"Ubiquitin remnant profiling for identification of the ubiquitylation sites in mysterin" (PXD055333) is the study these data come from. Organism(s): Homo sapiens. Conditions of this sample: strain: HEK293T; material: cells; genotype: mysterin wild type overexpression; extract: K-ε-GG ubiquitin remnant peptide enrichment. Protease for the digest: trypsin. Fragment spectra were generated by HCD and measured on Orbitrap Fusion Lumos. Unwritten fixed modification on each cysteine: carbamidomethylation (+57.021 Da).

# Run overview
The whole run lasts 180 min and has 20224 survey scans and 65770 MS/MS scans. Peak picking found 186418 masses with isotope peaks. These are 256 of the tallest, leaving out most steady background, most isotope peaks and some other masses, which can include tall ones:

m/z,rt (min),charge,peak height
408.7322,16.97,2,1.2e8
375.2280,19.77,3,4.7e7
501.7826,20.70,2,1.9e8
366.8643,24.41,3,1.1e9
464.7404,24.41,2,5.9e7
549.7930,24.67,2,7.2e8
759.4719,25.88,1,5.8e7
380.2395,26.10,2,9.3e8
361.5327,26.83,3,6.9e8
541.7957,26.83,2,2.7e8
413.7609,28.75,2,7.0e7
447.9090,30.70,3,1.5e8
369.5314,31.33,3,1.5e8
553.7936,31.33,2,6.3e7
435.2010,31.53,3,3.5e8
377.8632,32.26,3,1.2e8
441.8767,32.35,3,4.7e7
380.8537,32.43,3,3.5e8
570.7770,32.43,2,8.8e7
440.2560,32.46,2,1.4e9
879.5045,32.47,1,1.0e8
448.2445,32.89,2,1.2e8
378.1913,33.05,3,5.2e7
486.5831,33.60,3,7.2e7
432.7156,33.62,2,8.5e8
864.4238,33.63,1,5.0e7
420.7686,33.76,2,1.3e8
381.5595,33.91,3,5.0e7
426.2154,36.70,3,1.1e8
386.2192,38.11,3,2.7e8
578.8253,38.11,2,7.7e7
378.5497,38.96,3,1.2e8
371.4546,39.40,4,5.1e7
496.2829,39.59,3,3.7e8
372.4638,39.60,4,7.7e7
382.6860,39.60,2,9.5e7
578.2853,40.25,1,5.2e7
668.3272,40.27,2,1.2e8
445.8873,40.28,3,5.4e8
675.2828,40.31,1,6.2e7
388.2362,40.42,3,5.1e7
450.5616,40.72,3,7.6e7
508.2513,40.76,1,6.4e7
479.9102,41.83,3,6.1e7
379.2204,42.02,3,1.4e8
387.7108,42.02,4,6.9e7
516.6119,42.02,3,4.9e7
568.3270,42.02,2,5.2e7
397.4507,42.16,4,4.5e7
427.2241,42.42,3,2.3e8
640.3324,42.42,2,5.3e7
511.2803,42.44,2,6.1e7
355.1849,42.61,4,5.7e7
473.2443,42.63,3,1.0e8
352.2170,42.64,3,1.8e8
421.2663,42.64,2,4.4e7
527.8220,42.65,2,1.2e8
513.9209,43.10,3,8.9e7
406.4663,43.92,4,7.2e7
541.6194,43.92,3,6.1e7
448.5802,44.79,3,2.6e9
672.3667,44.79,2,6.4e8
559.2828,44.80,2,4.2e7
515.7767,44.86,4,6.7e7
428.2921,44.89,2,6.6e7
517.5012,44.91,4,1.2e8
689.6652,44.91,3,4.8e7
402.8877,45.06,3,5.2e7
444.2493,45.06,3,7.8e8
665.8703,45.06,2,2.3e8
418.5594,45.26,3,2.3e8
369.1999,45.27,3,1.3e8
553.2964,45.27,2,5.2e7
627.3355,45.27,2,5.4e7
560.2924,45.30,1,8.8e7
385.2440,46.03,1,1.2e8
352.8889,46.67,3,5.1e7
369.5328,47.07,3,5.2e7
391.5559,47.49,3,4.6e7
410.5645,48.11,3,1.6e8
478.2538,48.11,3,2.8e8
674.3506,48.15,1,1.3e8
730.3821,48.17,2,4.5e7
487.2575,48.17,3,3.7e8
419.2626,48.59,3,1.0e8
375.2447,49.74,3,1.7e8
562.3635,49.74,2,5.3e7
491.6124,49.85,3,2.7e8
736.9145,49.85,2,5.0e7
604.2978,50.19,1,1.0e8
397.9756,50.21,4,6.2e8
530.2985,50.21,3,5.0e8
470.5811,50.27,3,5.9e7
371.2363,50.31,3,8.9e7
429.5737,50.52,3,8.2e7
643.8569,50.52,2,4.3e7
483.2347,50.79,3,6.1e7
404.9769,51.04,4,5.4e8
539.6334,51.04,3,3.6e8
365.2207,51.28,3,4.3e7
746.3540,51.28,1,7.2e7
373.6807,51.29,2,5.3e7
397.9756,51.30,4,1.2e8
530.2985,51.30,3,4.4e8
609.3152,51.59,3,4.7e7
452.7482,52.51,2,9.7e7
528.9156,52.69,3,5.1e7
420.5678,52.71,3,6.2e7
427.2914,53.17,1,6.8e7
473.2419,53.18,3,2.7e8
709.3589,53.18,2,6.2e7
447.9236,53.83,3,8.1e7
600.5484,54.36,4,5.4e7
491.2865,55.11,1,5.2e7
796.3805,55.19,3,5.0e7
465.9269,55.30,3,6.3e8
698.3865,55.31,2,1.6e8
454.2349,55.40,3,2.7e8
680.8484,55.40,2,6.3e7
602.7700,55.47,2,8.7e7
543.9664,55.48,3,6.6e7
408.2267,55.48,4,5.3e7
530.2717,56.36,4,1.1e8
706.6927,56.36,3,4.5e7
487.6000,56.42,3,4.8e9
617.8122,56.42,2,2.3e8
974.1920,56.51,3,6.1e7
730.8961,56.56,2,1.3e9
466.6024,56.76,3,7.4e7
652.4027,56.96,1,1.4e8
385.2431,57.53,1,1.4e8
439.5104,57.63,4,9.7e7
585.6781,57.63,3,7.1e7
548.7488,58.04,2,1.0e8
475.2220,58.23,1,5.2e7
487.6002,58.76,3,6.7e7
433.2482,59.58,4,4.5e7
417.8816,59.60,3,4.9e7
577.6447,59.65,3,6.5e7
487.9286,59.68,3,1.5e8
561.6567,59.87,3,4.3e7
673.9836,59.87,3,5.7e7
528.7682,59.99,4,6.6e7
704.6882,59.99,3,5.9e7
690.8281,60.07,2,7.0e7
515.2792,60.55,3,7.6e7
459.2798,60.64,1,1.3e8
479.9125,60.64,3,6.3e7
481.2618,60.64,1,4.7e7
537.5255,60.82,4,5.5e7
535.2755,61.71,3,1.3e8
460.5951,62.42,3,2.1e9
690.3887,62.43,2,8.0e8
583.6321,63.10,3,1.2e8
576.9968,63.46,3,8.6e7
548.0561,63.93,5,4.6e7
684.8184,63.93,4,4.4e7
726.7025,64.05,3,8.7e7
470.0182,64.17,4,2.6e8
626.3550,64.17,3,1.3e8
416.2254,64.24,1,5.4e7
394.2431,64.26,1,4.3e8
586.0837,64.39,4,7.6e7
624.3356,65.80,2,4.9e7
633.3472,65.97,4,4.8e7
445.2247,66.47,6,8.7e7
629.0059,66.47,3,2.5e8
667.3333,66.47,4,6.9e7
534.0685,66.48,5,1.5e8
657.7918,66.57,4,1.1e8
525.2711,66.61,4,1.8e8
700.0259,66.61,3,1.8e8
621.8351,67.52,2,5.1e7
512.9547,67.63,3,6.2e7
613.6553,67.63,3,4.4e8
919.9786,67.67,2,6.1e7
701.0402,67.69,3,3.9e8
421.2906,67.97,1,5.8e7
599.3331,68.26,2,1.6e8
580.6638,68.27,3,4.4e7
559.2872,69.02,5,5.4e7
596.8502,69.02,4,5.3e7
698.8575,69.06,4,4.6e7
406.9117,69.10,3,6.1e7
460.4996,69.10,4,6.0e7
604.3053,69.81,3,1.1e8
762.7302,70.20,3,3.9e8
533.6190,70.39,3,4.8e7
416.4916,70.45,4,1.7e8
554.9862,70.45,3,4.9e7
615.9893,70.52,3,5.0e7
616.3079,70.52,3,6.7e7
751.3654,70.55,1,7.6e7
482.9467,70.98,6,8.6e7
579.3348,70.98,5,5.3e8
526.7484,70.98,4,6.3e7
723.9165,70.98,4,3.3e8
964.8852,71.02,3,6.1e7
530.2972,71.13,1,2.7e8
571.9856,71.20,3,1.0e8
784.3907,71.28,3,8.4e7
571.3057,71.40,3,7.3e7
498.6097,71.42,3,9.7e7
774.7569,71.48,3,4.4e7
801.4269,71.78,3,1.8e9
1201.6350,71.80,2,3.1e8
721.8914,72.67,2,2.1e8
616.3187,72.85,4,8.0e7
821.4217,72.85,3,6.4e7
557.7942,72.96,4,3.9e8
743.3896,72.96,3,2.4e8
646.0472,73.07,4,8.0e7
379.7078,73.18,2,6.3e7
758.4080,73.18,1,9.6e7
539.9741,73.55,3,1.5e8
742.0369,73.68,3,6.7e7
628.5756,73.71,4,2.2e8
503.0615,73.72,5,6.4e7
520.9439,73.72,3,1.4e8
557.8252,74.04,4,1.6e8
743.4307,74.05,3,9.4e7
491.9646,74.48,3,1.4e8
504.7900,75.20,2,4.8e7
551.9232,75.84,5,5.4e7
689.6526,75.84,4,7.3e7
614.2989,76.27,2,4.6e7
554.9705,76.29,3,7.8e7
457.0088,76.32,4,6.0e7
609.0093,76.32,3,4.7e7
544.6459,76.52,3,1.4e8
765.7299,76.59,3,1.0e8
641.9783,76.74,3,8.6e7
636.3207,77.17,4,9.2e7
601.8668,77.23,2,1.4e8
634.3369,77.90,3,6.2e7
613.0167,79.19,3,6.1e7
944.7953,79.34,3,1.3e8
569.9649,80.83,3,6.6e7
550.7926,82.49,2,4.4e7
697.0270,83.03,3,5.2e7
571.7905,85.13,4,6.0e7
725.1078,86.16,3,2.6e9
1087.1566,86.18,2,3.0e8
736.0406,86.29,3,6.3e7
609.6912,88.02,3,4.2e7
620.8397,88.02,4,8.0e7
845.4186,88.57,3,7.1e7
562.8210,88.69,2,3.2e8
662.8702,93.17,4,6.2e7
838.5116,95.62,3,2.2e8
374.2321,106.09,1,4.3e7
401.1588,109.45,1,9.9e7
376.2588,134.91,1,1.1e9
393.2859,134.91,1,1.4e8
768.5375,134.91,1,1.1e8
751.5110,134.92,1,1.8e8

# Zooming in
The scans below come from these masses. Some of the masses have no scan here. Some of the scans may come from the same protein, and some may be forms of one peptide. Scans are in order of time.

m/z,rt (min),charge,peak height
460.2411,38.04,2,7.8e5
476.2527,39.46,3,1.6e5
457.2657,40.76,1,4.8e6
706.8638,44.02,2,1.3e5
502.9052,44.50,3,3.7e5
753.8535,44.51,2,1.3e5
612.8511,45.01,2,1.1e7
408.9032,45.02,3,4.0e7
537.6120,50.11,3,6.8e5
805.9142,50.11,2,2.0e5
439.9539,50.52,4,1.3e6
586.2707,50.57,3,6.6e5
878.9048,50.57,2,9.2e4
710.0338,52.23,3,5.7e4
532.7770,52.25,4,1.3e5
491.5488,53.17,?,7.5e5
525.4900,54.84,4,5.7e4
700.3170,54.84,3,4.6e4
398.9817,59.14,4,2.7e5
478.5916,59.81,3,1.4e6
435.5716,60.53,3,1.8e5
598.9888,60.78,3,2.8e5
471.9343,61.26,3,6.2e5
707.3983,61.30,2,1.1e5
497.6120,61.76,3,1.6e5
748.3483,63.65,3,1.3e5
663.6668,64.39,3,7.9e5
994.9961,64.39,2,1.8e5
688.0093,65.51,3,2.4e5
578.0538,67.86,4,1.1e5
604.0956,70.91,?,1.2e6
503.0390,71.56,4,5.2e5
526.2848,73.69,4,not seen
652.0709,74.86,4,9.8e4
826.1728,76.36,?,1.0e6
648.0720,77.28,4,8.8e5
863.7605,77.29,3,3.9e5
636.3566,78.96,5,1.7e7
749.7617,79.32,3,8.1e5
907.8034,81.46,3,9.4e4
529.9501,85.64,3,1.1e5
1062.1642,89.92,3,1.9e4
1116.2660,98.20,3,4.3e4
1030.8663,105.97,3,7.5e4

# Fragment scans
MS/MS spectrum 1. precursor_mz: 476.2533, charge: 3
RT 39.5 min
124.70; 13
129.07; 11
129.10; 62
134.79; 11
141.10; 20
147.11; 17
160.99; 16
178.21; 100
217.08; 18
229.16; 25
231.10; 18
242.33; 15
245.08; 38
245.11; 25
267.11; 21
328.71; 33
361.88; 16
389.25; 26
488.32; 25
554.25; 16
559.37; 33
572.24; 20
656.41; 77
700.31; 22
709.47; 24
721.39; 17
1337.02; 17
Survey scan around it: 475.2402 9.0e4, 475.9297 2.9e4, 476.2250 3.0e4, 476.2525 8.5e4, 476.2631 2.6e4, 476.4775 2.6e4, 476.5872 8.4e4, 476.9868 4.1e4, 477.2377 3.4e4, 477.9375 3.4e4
Proposed sequence: EHSAFQAPAVK(gg)K
Conf.: secure, 99%
Interpreted peaks: {"656.41": "y5", "129.10": "y1-H2O", "328.71": "y5²⁺", "559.37": "y4", "389.25": "y2", "488.32": "y3", "700.31": "b6", "267.11": "b2", "572.24": "b5", "147.11": "y1"}

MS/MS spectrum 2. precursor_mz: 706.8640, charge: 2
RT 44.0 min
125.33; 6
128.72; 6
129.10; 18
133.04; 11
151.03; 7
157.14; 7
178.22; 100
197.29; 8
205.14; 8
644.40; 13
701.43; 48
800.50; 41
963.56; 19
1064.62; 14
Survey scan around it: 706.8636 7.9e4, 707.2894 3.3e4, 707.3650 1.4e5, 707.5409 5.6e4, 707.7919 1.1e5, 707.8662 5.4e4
Proposed sequence: STCTYVGAAK(gg)LK
Conf.: probable, 85%
Interpreted peaks: {"701.43": "y6", "800.50": "y7", "963.56": "y8", "129.10": "y1-H2O", "1064.62": "y9", "644.40": "y5", "133.04": "immonium C(cam)"}

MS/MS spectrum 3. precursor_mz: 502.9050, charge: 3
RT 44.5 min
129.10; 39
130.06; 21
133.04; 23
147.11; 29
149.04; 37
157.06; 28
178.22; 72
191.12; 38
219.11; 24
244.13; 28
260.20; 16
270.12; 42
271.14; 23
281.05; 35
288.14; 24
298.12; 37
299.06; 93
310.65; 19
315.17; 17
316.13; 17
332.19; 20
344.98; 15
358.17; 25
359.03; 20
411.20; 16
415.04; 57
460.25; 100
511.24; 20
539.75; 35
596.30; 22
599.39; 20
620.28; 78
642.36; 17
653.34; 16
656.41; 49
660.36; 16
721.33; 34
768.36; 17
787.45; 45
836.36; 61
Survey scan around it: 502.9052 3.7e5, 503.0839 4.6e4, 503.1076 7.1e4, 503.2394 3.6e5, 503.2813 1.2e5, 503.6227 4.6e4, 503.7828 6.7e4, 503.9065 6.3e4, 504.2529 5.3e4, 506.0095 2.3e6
Proposed sequence: EWLK(gg)DTCGANAK
Conf.: secure, 99%
Interpreted peaks: {"460.25": "y5", "620.28": "y6", "836.36": "y8", "129.10": "y1-H2O", "298.12": "b2-H2O", "539.75": "y9²⁺", "721.33": "y7", "147.11": "y1", "358.17": "int K(gg)D", "288.14": "a2", "133.04": "immonium C(cam)", "596.30": "y10²⁺", "332.19": "y3", "310.65": "y6²⁺", "768.36": "b5-H2O", "316.13": "b2", "315.17": "y3-NH3", "653.34": "b4-H2O", "411.20": "b3-H2O"}

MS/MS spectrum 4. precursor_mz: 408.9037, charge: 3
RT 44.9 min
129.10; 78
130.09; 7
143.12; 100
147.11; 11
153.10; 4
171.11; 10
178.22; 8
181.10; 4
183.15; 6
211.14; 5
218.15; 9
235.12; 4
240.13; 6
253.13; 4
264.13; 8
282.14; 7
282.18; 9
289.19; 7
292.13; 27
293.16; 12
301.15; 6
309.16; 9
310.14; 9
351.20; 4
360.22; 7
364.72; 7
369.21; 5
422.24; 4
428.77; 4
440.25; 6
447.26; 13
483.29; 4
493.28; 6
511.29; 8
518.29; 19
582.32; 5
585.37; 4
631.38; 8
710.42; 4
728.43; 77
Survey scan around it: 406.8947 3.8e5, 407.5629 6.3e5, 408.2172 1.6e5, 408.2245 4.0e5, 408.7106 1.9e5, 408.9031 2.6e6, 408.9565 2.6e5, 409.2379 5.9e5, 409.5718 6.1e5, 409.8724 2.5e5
Proposed sequence: KRYGRFQAAK
Conf.: probable, 90%
Interpreted peaks: {"129.10": "y1-H2O", "147.11": "y1", "218.15": "y2", "130.09": "y1-NH3", "289.19": "y3"}

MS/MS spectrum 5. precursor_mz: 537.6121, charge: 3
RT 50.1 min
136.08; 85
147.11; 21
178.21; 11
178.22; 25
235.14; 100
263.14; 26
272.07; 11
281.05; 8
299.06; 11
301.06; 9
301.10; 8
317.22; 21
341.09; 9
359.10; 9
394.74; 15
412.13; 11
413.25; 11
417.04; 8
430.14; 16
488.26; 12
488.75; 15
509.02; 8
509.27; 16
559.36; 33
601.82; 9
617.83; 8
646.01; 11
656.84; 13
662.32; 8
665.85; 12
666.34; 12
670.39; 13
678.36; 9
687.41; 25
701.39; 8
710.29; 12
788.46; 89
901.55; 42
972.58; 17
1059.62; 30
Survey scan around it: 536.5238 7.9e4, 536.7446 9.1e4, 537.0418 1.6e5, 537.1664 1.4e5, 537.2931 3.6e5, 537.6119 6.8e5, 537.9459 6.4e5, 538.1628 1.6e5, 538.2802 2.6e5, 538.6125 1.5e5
Proposed sequence: YVECSALTQK(gg)GLK
Conf.: secure, 98%
Interpreted peaks: {"235.14": "a2", "788.46": "y6", "136.08": "immonium Y", "901.55": "y7", "559.36": "y4", "1059.62": "y9", "263.14": "b2", "687.41": "y5", "317.22": "y3", "147.11": "y1", "972.58": "y8", "394.74": "y6²⁺", "670.39": "y5-NH3", "710.29": "b6", "665.85": "y11-H2O²⁺", "413.25": "int K(gg)GL", "601.82": "y10-NH3²⁺"}

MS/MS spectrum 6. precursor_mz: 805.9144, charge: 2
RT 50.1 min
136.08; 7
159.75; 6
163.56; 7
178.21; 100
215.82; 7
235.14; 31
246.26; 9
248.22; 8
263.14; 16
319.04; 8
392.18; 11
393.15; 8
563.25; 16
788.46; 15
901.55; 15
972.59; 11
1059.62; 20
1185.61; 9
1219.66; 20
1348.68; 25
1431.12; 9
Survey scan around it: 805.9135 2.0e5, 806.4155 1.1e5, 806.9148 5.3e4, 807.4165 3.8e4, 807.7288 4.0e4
Same neutral mass as scan 5, in a different charge state and at about the same time. Shared peaks include that scan's b2, y6, y7, y8 and y9.
Proposed sequence: YVECSALTQK(gg)GLK
Conf.: probable, 90%
Could also be: YVECSALTQKGLK(gg) [outside chance, 10%]
Interpreted peaks (first sequence): {"235.14": "a2", "1348.68": "y11", "1219.66": "y10", "1059.62": "y9", "263.14": "b2", "901.55": "y7", "788.46": "y6", "392.18": "b3", "972.59": "y8", "136.08": "immonium Y"}

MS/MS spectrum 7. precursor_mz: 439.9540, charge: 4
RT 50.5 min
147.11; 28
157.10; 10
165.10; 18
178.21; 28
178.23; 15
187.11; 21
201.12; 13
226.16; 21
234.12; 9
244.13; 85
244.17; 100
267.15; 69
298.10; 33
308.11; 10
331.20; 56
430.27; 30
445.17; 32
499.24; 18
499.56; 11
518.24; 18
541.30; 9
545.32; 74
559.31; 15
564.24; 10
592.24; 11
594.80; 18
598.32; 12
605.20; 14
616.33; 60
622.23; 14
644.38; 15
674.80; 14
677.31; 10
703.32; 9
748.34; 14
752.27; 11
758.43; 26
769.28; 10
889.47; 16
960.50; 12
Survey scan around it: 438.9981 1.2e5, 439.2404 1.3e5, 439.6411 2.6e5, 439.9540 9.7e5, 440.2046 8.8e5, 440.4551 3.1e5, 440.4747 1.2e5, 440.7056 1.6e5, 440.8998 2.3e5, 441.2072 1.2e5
Proposed sequence: FFCHFCK(gg)GEVSPK
Conf.: secure, 99%
Interpreted peaks: {"244.17": "y2", "267.15": "a2", "616.33": "y6", "331.20": "y3", "298.10": "int CH", "445.17": "int FCH", "430.27": "y4", "147.11": "y1", "226.16": "y2-H2O", "187.11": "int VS", "559.31": "y5", "605.20": "int CHFC", "598.32": "y6-H2O", "592.24": "b4", "564.24": "a4", "308.11": "int FC", "157.10": "y3-H2O²⁺", "541.30": "y5-H2O"}

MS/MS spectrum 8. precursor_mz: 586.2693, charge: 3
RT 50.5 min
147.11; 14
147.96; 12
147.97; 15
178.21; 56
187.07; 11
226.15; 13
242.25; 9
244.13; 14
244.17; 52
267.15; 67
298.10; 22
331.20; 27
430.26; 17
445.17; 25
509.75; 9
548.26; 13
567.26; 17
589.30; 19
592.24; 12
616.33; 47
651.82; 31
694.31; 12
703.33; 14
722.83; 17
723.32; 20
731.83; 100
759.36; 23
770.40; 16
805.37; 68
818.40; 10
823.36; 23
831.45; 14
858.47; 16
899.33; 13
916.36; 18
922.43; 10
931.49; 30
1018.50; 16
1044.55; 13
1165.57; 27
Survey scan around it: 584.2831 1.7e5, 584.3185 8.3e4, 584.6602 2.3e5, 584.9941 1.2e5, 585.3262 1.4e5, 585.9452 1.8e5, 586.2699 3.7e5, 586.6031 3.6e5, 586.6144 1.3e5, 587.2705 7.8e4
Same neutral mass as scan 7, at another charge and at about the same time. The peaks in common include scan 7's b4, y1, y2, y3, y4 and y6.
Proposed sequence: FFCHFCK(gg)GEVSPK
Conf.: secure, 99%
Interpreted peaks: {"731.83": "y11²⁺", "805.37": "y12²⁺", "267.15": "a2", "244.17": "y2", "616.33": "y6", "651.82": "y10²⁺", "331.20": "y3", "1165.57": "y9", "445.17": "int FCH", "298.10": "int CH", "723.32": "y11-NH3²⁺", "722.83": "y11-H2O²⁺", "430.26": "y4", "1018.50": "y8", "858.47": "y7", "147.11": "y1", "899.33": "b6", "226.15": "y2-H2O", "592.24": "b4", "187.07": "int GE", "509.75": "y8²⁺"}

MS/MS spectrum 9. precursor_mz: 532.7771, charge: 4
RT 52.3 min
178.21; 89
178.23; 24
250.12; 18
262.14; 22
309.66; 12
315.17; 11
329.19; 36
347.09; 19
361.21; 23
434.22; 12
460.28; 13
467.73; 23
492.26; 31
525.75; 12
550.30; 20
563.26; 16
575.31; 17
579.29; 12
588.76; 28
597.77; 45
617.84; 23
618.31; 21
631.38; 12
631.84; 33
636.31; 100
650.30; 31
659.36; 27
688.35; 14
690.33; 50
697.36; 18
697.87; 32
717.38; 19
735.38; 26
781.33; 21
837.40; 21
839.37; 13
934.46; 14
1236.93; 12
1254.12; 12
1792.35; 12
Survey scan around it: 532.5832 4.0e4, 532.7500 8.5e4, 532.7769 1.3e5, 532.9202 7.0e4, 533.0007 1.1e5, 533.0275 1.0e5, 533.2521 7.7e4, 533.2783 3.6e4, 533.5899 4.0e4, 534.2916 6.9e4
Proposed sequence: K(gg)GVKIDKTDYMVGSYGPR
Conf.: uncertain, 45%
Could also be: KGVKIDK(gg)TDYMVGSYGPR [outside chance, 30%]; KGVK(gg)IDKTDYMVGSYGPR [outside chance, 10%]
Interpreted peaks (first sequence): {"636.31": "y6", "329.19": "y3", "631.84": "b10²⁺", "492.26": "y4", "735.38": "y7", "618.31": "y6-H2O", "550.30": "b9²⁺", "697.36": "b11²⁺", "688.35": "b11-H2O²⁺", "309.66": "y6-H2O²⁺", "579.29": "y5"}

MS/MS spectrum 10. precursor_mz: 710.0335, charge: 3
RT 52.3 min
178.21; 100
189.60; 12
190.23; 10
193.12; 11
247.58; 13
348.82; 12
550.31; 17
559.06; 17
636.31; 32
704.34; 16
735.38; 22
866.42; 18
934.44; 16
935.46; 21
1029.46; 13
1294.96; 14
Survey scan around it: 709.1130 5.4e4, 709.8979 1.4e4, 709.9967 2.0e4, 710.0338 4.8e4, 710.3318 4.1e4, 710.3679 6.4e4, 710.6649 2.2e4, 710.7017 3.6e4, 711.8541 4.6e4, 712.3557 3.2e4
Proposed sequence: K(gg)GVKIDKTDYMVGSYGPR
Conf.: outside chance, 30%
Could also be: KGVKIDK(gg)TDYMVGSYGPR [outside chance, 15%]; KGVK(gg)IDKTDYMVGSYGPR [outside chance, 10%]
Interpreted peaks (first sequence): {"636.31": "y6", "735.38": "y7", "866.42": "y8", "550.31": "b9²⁺", "704.34": "prec-NH3³⁺"}

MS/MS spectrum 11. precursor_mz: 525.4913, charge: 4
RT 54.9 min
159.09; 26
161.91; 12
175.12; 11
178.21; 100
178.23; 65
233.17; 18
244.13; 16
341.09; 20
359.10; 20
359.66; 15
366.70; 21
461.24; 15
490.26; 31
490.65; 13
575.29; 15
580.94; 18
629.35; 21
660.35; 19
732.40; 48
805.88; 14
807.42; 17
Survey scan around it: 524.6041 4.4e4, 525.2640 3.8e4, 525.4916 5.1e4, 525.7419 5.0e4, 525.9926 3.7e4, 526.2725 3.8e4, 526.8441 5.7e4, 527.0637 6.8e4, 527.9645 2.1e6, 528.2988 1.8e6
Proposed sequence: ESCVFHQGCYVK(gg)DLSR
Conf.: uncertain, 60%
Interpreted peaks: {"732.40": "y5", "490.26": "y4", "366.70": "y5²⁺", "359.10": "b3-H2O", "175.12": "y1"}

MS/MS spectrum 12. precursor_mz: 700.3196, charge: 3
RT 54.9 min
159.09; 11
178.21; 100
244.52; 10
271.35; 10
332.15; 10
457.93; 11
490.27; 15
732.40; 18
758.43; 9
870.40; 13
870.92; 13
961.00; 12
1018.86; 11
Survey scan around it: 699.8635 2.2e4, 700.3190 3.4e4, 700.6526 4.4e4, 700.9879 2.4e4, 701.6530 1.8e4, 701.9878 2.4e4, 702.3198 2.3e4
Proposed sequence: ESCVFHQGCYVK(gg)DLSR
Conf.: uncertain, 60%
Interpreted peaks: {"732.40": "y5", "490.27": "y4"}

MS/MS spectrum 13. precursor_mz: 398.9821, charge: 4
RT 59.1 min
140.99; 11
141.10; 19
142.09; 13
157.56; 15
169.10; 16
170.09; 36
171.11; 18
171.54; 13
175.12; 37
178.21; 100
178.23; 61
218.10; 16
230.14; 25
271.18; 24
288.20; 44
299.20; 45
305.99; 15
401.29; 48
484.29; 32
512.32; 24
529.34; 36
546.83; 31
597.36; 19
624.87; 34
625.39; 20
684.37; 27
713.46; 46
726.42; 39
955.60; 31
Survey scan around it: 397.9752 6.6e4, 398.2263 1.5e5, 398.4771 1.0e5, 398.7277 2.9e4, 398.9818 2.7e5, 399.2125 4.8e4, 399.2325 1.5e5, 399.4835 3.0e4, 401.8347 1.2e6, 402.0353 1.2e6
Proposed sequence: VNMGVHK(gg)ALQILR
Conf.: secure, 99%
Interpreted peaks: {"401.29": "y3", "713.46": "y6", "288.20": "y2", "175.12": "y1", "529.34": "y4", "624.87": "y10²⁺", "546.83": "y8²⁺", "955.60": "y7", "271.18": "y2-NH3", "512.32": "y4-NH3"}

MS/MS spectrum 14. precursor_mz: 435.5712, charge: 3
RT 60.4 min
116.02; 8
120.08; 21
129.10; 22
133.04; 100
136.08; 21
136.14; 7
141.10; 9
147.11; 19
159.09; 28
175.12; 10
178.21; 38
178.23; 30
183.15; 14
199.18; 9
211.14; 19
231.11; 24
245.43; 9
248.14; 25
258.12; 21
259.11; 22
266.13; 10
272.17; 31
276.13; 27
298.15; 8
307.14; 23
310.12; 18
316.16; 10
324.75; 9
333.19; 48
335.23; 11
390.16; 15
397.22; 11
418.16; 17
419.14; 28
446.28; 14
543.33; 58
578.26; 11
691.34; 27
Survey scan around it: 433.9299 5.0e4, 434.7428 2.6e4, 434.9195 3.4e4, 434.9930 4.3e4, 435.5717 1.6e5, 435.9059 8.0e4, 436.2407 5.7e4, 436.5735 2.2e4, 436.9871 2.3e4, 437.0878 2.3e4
Proposed sequence: YK(gg)GDLAPLWK
Conf.: secure, 99%
Interpreted peaks: {"543.33": "y4", "333.19": "y2", "272.17": "y4²⁺", "159.09": "immonium W", "691.34": "b5", "129.10": "y1-H2O", "136.08": "immonium Y", "147.11": "y1", "446.28": "y3", "397.22": "int PLW", "578.26": "b4", "316.16": "y2-NH3"}

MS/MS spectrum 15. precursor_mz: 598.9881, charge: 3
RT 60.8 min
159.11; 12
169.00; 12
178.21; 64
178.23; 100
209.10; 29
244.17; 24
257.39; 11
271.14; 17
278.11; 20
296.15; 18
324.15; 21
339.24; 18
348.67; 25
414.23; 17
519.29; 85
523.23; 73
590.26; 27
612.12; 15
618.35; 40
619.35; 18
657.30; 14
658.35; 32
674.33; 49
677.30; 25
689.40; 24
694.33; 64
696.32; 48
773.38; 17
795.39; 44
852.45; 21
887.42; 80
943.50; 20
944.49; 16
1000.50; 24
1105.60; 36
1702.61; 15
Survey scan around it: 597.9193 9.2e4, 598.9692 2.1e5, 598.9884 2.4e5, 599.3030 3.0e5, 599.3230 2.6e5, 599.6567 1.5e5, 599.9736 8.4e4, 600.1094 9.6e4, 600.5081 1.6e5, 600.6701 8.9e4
Proposed sequence: VSNFK(gg)PGVYAVSVTGR
Conf.: probable, 90%
Interpreted peaks: {"519.29": "y5", "618.35": "y6", "1105.60": "y11", "689.40": "y7", "852.45": "y8", "943.50": "b8", "159.11": "a2"}

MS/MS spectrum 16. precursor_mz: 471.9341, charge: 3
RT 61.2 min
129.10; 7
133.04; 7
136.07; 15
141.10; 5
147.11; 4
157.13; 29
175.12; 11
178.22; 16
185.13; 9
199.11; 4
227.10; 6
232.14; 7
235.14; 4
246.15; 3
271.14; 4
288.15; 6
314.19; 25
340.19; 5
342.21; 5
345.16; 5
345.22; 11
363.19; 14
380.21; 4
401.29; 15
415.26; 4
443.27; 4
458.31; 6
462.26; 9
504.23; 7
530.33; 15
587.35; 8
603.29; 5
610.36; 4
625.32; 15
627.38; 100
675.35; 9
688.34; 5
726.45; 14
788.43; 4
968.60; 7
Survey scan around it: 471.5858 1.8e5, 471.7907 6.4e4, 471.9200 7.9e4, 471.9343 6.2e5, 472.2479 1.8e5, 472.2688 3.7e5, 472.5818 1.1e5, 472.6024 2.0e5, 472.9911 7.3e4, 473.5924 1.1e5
Proposed sequence: ALCTK(gg)VPELIR
Conf.: secure, 99%
Interpreted peaks: {"627.38": "y5", "157.13": "a2", "314.19": "y5²⁺", "401.29": "y3", "530.33": "y4", "726.45": "y6", "175.12": "y1", "185.13": "b2", "133.04": "immonium C(cam)", "504.23": "int CTK(gg)", "968.60": "y7", "227.10": "int PE", "345.16": "b3", "603.29": "int CTK(gg)V", "340.19": "int PEL", "342.21": "int K(gg)V", "688.34": "b5", "610.36": "y5-NH3", "199.11": "int PE-CO"}

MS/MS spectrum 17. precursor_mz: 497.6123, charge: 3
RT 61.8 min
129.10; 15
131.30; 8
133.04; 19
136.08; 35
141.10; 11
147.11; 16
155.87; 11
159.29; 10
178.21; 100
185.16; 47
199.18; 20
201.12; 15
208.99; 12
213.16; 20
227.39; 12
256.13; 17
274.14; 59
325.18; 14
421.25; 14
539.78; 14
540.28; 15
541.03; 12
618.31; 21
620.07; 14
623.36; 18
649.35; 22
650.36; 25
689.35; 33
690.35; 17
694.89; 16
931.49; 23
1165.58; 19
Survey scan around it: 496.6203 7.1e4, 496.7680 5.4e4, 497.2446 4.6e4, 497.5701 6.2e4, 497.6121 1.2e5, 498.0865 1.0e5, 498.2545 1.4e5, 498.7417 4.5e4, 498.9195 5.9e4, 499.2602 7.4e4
Proposed sequence: VLISFK(gg)ANDIEK
Conf.: secure, 99%
Interpreted peaks: {"185.16": "a2", "689.35": "y6", "931.49": "y7", "618.31": "y5", "213.16": "b2", "1165.58": "y9", "147.11": "y1", "540.28": "y8²⁺ M+1", "129.10": "y1-H2O", "539.78": "y8²⁺"}

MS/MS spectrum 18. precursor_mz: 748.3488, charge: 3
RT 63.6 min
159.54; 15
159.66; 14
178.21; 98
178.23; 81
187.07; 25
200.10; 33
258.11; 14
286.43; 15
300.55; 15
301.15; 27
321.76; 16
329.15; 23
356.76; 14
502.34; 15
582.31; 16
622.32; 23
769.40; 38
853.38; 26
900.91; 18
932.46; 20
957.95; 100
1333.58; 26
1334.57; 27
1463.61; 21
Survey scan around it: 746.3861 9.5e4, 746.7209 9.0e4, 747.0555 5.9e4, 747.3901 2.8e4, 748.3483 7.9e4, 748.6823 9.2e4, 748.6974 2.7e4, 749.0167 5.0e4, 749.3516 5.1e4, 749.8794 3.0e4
Proposed sequence: AAGEPIK(gg)EGDNDYFTCITK
Conf.: probable, 90%
Interpreted peaks: {"957.95": "y15²⁺", "769.40": "y6", "200.10": "b3", "301.15": "a4", "1333.58": "y11", "853.38": "b15-NH3²⁺", "187.07": "int GE", "622.32": "y5", "329.15": "b4", "932.46": "y7", "900.91": "y14-NH3²⁺", "258.11": "int AGE"}

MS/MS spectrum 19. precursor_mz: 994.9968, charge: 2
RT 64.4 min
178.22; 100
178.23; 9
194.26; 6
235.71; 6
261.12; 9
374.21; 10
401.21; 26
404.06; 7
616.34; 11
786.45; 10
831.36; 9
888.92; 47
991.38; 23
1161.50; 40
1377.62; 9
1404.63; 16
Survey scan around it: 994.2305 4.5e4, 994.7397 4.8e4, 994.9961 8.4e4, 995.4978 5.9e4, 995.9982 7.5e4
Proposed sequence: VLPYLK(gg)GICSGGGGDPER
Conf.: probable, 90%
Interpreted peaks: {"888.92": "y16²⁺", "1161.50": "y12", "401.21": "y3", "991.38": "y10", "616.34": "int PYLK(gg)", "786.45": "int PYLK(gg)GI", "374.21": "int LPY", "831.36": "y9", "261.12": "int PY"}

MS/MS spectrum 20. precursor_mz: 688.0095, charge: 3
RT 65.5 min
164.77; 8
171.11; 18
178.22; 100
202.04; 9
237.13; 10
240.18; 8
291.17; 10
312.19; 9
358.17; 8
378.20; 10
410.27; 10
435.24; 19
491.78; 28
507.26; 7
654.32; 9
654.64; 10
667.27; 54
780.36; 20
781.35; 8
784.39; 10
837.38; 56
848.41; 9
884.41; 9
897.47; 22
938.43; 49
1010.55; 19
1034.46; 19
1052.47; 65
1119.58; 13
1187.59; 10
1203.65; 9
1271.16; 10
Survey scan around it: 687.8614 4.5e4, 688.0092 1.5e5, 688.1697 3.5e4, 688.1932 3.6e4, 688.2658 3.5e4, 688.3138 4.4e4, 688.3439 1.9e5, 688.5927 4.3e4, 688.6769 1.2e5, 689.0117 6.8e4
Proposed sequence: TPLDK(gg)DLINTGICESSGK
Conf.: secure, 99%
Interpreted peaks: {"1052.47": "y10", "837.38": "y8", "667.27": "y6", "938.43": "y9", "897.47": "b7", "780.36": "y7", "1034.46": "y10-H2O", "1010.55": "b8", "171.11": "a2", "378.20": "y4", "291.17": "y3", "784.39": "b6", "654.32": "y17³⁺", "312.19": "b3"}

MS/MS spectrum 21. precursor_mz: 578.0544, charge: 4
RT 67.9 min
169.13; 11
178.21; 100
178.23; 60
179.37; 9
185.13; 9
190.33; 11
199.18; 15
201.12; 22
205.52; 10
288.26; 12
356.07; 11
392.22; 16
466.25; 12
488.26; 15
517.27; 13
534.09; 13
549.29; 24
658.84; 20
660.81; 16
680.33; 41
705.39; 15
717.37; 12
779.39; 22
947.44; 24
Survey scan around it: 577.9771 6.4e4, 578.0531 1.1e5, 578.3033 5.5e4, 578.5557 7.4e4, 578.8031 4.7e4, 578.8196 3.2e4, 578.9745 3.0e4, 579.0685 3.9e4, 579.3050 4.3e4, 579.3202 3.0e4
Proposed sequence: QLILVGDHCQLGPVVMCK(gg)K
Conf.: favoured, 80%
Could also be: QLILVGDHCQLGPVVMCKK(gg) [outside chance, 5%]
Interpreted peaks (first sequence): {"680.33": "y4", "549.29": "y3", "779.39": "y5", "658.84": "b12-H2O²⁺", "488.26": "y7²⁺", "717.37": "y11²⁺"}

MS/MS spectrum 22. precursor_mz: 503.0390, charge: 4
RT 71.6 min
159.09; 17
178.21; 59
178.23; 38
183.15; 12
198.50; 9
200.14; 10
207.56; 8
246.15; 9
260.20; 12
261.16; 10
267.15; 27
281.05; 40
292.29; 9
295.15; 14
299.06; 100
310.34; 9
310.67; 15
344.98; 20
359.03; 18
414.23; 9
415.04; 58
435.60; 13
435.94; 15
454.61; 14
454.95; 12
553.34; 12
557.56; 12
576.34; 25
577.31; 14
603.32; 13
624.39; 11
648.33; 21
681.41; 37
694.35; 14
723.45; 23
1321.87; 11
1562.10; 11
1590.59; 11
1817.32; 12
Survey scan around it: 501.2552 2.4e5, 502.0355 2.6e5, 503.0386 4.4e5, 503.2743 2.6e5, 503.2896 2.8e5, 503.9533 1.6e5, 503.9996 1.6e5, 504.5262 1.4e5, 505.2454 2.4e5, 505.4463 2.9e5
Proposed sequence: YKGDLAPLWK(gg)GIGHVIK
Conf.: probable, 90%
Interpreted peaks: {"681.41": "y11²⁺", "576.34": "y9²⁺", "723.45": "y7", "648.33": "b6", "159.09": "immonium W", "454.61": "y11³⁺", "577.31": "b5", "260.20": "y2"}

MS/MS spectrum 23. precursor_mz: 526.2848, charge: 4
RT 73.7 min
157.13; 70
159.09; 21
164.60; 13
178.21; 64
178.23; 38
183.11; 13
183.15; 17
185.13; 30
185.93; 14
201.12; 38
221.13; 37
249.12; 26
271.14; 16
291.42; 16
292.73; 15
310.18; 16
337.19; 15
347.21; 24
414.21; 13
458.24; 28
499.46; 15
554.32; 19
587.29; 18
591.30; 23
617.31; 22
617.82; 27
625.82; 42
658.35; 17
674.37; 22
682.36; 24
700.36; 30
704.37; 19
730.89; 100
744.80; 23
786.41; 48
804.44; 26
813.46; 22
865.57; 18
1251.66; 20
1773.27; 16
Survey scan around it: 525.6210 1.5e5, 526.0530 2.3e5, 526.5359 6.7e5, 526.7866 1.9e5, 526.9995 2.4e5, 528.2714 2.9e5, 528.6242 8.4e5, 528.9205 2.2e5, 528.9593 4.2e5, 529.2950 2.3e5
Proposed sequence: ALSK(gg)QPLWNHLLNYYK
Conf.: secure, 99%
Interpreted peaks: {"730.89": "y11²⁺", "157.13": "a2", "786.41": "y12-NH3²⁺", "625.82": "y9²⁺", "201.12": "int LS", "700.36": "y5", "185.13": "b2", "458.24": "int SK(gg)Q", "682.36": "y10²⁺", "617.31": "y9-NH3²⁺", "813.46": "y6", "159.09": "immonium W", "587.29": "y4", "310.18": "y2", "183.11": "int LS-H2O", "414.21": "int LWN"}

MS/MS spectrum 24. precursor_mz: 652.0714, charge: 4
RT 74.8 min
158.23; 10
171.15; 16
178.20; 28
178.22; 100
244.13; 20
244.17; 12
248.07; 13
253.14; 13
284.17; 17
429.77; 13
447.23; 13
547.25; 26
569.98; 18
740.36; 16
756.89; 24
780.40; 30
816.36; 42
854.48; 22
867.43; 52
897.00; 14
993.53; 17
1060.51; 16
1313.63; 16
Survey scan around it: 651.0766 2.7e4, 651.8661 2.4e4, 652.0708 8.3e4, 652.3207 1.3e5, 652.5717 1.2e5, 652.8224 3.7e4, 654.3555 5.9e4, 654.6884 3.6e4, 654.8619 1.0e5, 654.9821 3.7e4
Proposed sequence: M(ox)QSALK(gg)TFAVDETSVSGYIYHK
Conf.: uncertain, 60%
Interpreted peaks: {"867.43": "y7", "780.40": "y6", "547.25": "b5", "244.13": "int VSG", "284.17": "y2", "740.36": "y13-H2O²⁺", "447.23": "y3"}

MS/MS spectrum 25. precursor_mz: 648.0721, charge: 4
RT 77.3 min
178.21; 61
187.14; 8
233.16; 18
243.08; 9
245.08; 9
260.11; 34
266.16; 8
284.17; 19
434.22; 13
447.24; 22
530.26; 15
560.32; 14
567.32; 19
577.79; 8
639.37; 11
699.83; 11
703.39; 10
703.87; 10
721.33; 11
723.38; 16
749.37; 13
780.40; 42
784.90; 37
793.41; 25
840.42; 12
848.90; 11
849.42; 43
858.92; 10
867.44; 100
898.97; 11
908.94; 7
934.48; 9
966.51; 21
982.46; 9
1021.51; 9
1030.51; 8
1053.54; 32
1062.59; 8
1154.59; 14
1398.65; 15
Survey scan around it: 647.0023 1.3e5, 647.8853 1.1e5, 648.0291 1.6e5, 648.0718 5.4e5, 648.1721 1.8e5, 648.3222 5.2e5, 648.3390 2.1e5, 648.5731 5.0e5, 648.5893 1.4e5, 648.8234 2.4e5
Proposed sequence: MQSALK(gg)TFAVDETSVSGYIYHK
Conf.: secure, 99%
Interpreted peaks: {"867.44": "y7", "849.42": "y7-H2O", "780.40": "y6", "260.11": "b2", "1053.54": "y9", "447.24": "y3", "966.51": "y8", "284.17": "y2", "723.38": "y5", "1398.65": "y12", "1154.59": "y10", "560.32": "y4", "434.22": "y7²⁺", "749.37": "y13²⁺", "699.83": "y12²⁺", "1021.51": "b8", "243.08": "b2-NH3", "245.08": "int DE", "577.79": "y10²⁺", "266.16": "y2-H2O", "908.94": "y16²⁺"}

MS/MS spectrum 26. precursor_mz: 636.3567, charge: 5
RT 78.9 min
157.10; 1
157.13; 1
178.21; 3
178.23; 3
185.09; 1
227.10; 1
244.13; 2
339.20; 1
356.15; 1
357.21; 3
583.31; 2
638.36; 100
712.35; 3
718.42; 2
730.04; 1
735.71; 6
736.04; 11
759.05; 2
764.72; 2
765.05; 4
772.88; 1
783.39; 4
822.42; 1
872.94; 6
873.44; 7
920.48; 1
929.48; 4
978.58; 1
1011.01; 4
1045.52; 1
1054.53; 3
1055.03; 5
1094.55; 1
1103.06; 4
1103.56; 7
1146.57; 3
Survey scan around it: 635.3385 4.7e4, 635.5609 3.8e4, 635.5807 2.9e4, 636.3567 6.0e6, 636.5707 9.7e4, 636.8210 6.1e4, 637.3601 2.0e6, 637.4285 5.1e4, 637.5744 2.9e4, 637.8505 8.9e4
Proposed sequence: none found

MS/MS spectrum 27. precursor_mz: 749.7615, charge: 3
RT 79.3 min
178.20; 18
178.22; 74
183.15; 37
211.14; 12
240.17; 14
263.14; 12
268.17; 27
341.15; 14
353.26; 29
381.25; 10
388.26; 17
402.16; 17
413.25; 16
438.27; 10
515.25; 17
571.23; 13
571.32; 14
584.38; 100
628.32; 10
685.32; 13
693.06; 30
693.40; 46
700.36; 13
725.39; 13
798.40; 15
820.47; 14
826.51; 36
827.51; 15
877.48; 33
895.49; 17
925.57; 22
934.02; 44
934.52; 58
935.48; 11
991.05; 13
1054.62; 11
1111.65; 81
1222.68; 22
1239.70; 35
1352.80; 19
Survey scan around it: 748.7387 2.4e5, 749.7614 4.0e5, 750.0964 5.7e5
Proposed sequence: IGPILDTNALQGEVK(gg)PVLQK
Conf.: secure, 99%
Interpreted peaks: {"584.38": "y5", "1111.65": "y9", "934.52": "y16²⁺ M+1", "693.40": "y18³⁺ M+1", "934.02": "y16²⁺", "183.15": "int PI-CO", "826.51": "y6", "1239.70": "y10", "877.48": "y15²⁺", "693.06": "y18³⁺", "353.26": "a4", "268.17": "b3", "1222.68": "y10-NH3", "1352.80": "y11", "895.49": "b9", "402.16": "int DTNA", "388.26": "y3", "240.17": "a3", "211.14": "int PI", "1054.62": "y8", "381.25": "b4", "438.27": "int PVLQ"}

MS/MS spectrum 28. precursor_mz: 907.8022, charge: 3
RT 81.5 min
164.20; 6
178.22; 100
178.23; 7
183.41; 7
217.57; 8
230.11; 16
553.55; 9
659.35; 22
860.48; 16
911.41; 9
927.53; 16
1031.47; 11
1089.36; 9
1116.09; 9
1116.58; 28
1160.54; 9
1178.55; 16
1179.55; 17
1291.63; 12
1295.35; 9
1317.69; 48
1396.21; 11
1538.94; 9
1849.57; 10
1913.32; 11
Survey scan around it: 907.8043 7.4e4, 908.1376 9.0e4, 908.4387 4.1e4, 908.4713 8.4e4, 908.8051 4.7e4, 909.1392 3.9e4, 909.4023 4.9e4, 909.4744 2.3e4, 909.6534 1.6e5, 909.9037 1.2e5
Proposed sequence: LGYAGNTEPQFIIPSCIAIK(gg)ESAK
Conf.: uncertain, 50%
Could also be: LGYAGNTEPQFIIPSCIAIKESAK(gg) [outside chance, 10%]
Interpreted peaks (first sequence): {"1317.69": "y11", "1116.58": "y9-NH3", "659.35": "y11²⁺", "1179.55": "b11 M+1", "860.48": "y7", "1178.55": "b11", "1291.63": "b12", "1031.47": "b10", "1160.54": "b11-H2O"}

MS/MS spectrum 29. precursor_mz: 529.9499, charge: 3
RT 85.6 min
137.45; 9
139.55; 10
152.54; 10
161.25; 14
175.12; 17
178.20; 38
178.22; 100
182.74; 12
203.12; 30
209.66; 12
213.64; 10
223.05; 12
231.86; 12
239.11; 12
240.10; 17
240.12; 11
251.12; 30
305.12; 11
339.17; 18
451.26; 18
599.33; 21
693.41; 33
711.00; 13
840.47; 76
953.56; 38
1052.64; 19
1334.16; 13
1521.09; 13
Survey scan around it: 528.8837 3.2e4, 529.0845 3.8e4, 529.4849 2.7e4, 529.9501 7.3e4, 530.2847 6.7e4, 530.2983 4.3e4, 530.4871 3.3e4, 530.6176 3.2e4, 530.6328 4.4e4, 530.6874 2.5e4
Proposed sequence: FMEQVIFK(gg)YLR
Conf.: secure, 99%
Interpreted peaks: {"840.47": "y5", "953.56": "y6", "693.41": "y4", "251.12": "a2", "1052.64": "y7", "451.26": "y3", "175.12": "y1"}

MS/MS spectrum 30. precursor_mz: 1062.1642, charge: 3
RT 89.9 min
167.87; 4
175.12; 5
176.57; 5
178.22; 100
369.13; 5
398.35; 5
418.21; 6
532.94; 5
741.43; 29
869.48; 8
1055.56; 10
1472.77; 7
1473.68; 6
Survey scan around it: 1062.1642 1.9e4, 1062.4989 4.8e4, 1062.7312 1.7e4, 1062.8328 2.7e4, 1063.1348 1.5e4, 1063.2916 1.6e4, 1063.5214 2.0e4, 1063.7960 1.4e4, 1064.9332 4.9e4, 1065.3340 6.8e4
Proposed sequence: (pyro)-QPCASQSSLK(gg)DINWDSSQWQPLIQDR
Conf.: uncertain, 60%
Interpreted peaks: {"741.43": "y6", "1055.56": "y8", "869.48": "y7", "418.21": "y3", "369.13": "b3", "175.12": "y1"}

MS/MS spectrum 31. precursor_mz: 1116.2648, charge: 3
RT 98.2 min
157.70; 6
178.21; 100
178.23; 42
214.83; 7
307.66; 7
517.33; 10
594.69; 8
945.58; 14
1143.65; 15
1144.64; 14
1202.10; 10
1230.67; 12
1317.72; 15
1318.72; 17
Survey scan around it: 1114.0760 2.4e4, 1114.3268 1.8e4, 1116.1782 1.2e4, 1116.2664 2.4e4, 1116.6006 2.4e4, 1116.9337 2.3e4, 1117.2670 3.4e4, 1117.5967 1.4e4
Proposed sequence: LLISK(gg)LYPGESIGQTSDISSPELMGVGSLLK
Conf.: uncertain, 60%
Interpreted peaks: {"1318.72": "y13 M+1", "1143.65": "y11", "1317.72": "y13", "945.58": "b7", "1230.67": "y12", "517.33": "y5"}

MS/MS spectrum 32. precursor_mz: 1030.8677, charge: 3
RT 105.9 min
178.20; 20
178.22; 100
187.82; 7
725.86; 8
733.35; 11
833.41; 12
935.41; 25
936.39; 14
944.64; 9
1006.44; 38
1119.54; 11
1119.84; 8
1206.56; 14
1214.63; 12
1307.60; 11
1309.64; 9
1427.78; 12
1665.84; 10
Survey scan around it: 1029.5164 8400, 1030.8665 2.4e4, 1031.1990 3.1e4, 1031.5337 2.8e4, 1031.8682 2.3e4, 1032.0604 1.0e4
Proposed sequence: VLELDSVK(gg)SEIVPLFTSLASDEQDSVR
Conf.: probable, 90%
Interpreted peaks: {"1006.44": "y9", "935.41": "y8", "1206.56": "y11", "1214.63": "b10", "1119.54": "y10", "1307.60": "y12", "733.35": "y6", "1309.64": "y23-H2O²⁺"}

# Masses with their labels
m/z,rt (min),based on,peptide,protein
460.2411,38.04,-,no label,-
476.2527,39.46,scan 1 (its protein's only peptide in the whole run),EHSAFQAPAVK(gg)K,TRAM1 (rests on one peptide)
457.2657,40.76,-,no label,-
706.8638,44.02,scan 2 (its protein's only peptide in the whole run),STCTYVGAAK(gg)LK,GMPR (or a close relative) (rests on one peptide)
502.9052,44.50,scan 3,EWLK(gg)DTCGANAK,BANF1
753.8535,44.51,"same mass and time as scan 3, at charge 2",EWLK(gg)DTCGANAK,BANF1
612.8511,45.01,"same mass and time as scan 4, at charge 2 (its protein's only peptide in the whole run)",KRYGRFQAAK,DIPK2A (rests on one peptide)
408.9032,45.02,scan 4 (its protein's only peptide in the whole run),KRYGRFQAAK,DIPK2A (rests on one peptide)
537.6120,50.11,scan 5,YVECSALTQK(gg)GLK,CDC42 (or a close relative)
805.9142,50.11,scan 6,YVECSALTQK(gg)GLK (site uncertain),CDC42 (or a close relative)
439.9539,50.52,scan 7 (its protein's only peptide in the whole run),FFCHFCK(gg)GEVSPK,RNF115 (rests on one peptide)
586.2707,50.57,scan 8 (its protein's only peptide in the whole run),FFCHFCK(gg)GEVSPK,RNF115 (rests on one peptide)
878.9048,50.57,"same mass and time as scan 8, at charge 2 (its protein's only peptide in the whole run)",FFCHFCK(gg)GEVSPK,RNF115 (rests on one peptide)
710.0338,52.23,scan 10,K(gg)GVKIDKTDYMVGSYGPR (only a guess),"ARHGDIA, if the peptide is right"
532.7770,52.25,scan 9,K(gg)GVKIDKTDYMVGSYGPR (site uncertain),ARHGDIA
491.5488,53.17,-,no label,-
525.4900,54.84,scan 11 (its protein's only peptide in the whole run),ESCVFHQGCYVK(gg)DLSR (uncertain),"CTDSP2, if the peptide is right (rests on one peptide)"
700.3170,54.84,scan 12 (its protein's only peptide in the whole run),ESCVFHQGCYVK(gg)DLSR (uncertain),"CTDSP2, if the peptide is right (rests on one peptide)"
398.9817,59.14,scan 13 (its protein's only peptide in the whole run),VNMGVHK(gg)ALQILR,FAM91A1 (rests on one peptide)
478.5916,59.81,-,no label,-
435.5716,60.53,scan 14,YK(gg)GDLAPLWK,UPF1
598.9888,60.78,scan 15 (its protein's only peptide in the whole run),VSNFK(gg)PGVYAVSVTGR,SUPT4H1 (rests on one peptide)
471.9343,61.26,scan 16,ALCTK(gg)VPELIR,BAX
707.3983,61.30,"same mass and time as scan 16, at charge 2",ALCTK(gg)VPELIR,BAX
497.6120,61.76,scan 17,VLISFK(gg)ANDIEK,ARPC5
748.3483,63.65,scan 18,AAGEPIK(gg)EGDNDYFTCITK,DNAJC2
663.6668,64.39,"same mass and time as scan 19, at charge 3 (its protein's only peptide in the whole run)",VLPYLK(gg)GICSGGGGDPER,TNFRSF10B (rests on one peptide)
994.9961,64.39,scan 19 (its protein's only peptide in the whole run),VLPYLK(gg)GICSGGGGDPER,TNFRSF10B (rests on one peptide)
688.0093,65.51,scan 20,TPLDK(gg)DLINTGICESSGK,HERC2
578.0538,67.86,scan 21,QLILVGDHCQLGPVVMCK(gg)K (site uncertain),UPF1
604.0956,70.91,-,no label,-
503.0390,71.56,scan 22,YKGDLAPLWK(gg)GIGHVIK,UPF1
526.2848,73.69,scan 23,ALSK(gg)QPLWNHLLNYYK,UPF1
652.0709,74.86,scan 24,M(ox)QSALK(gg)TFAVDETSVSGYIYHK (uncertain),"UPF1, if the peptide is right"
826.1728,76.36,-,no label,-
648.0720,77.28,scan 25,MQSALK(gg)TFAVDETSVSGYIYHK,UPF1
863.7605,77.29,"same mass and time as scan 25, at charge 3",MQSALK(gg)TFAVDETSVSGYIYHK,UPF1
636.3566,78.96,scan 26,no label,-
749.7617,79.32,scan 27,IGPILDTNALQGEVK(gg)PVLQK,PPP2R1B
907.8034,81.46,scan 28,LGYAGNTEPQFIIPSCIAIK(gg)ESAK (uncertain),"ACTR3, if the peptide is right"
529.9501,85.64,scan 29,FMEQVIFK(gg)YLR,ACTR3
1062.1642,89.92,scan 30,(pyro)-QPCASQSSLK(gg)DINWDSSQWQPLIQDR (uncertain),"UPF1, if the peptide is right"
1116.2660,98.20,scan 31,LLISK(gg)LYPGESIGQTSDISSPELMGVGSLLK (uncertain),"HERC2, if the peptide is right"
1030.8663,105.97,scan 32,VLELDSVK(gg)SEIVPLFTSLASDEQDSVR,PPP2R1B

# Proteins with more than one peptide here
- Scans 14, 21, 22, 23 and 25: 5 peptides of Regulator of nonsense transcripts 1 (UPF1, Q92900). These scans cover residues 377-393, 434-455, 667-685 and 889-904 of its 1129 residues. Scans 24 and 30 may belong here too.
- Scans 27 and 32: 2 peptides of Serine/threonine-protein phosphatase 2A 65 kDa regulatory subunit A beta isoform (PPP2R1B, P30154). These scans cover residues 207-233 and 559-578 of its 601 residues.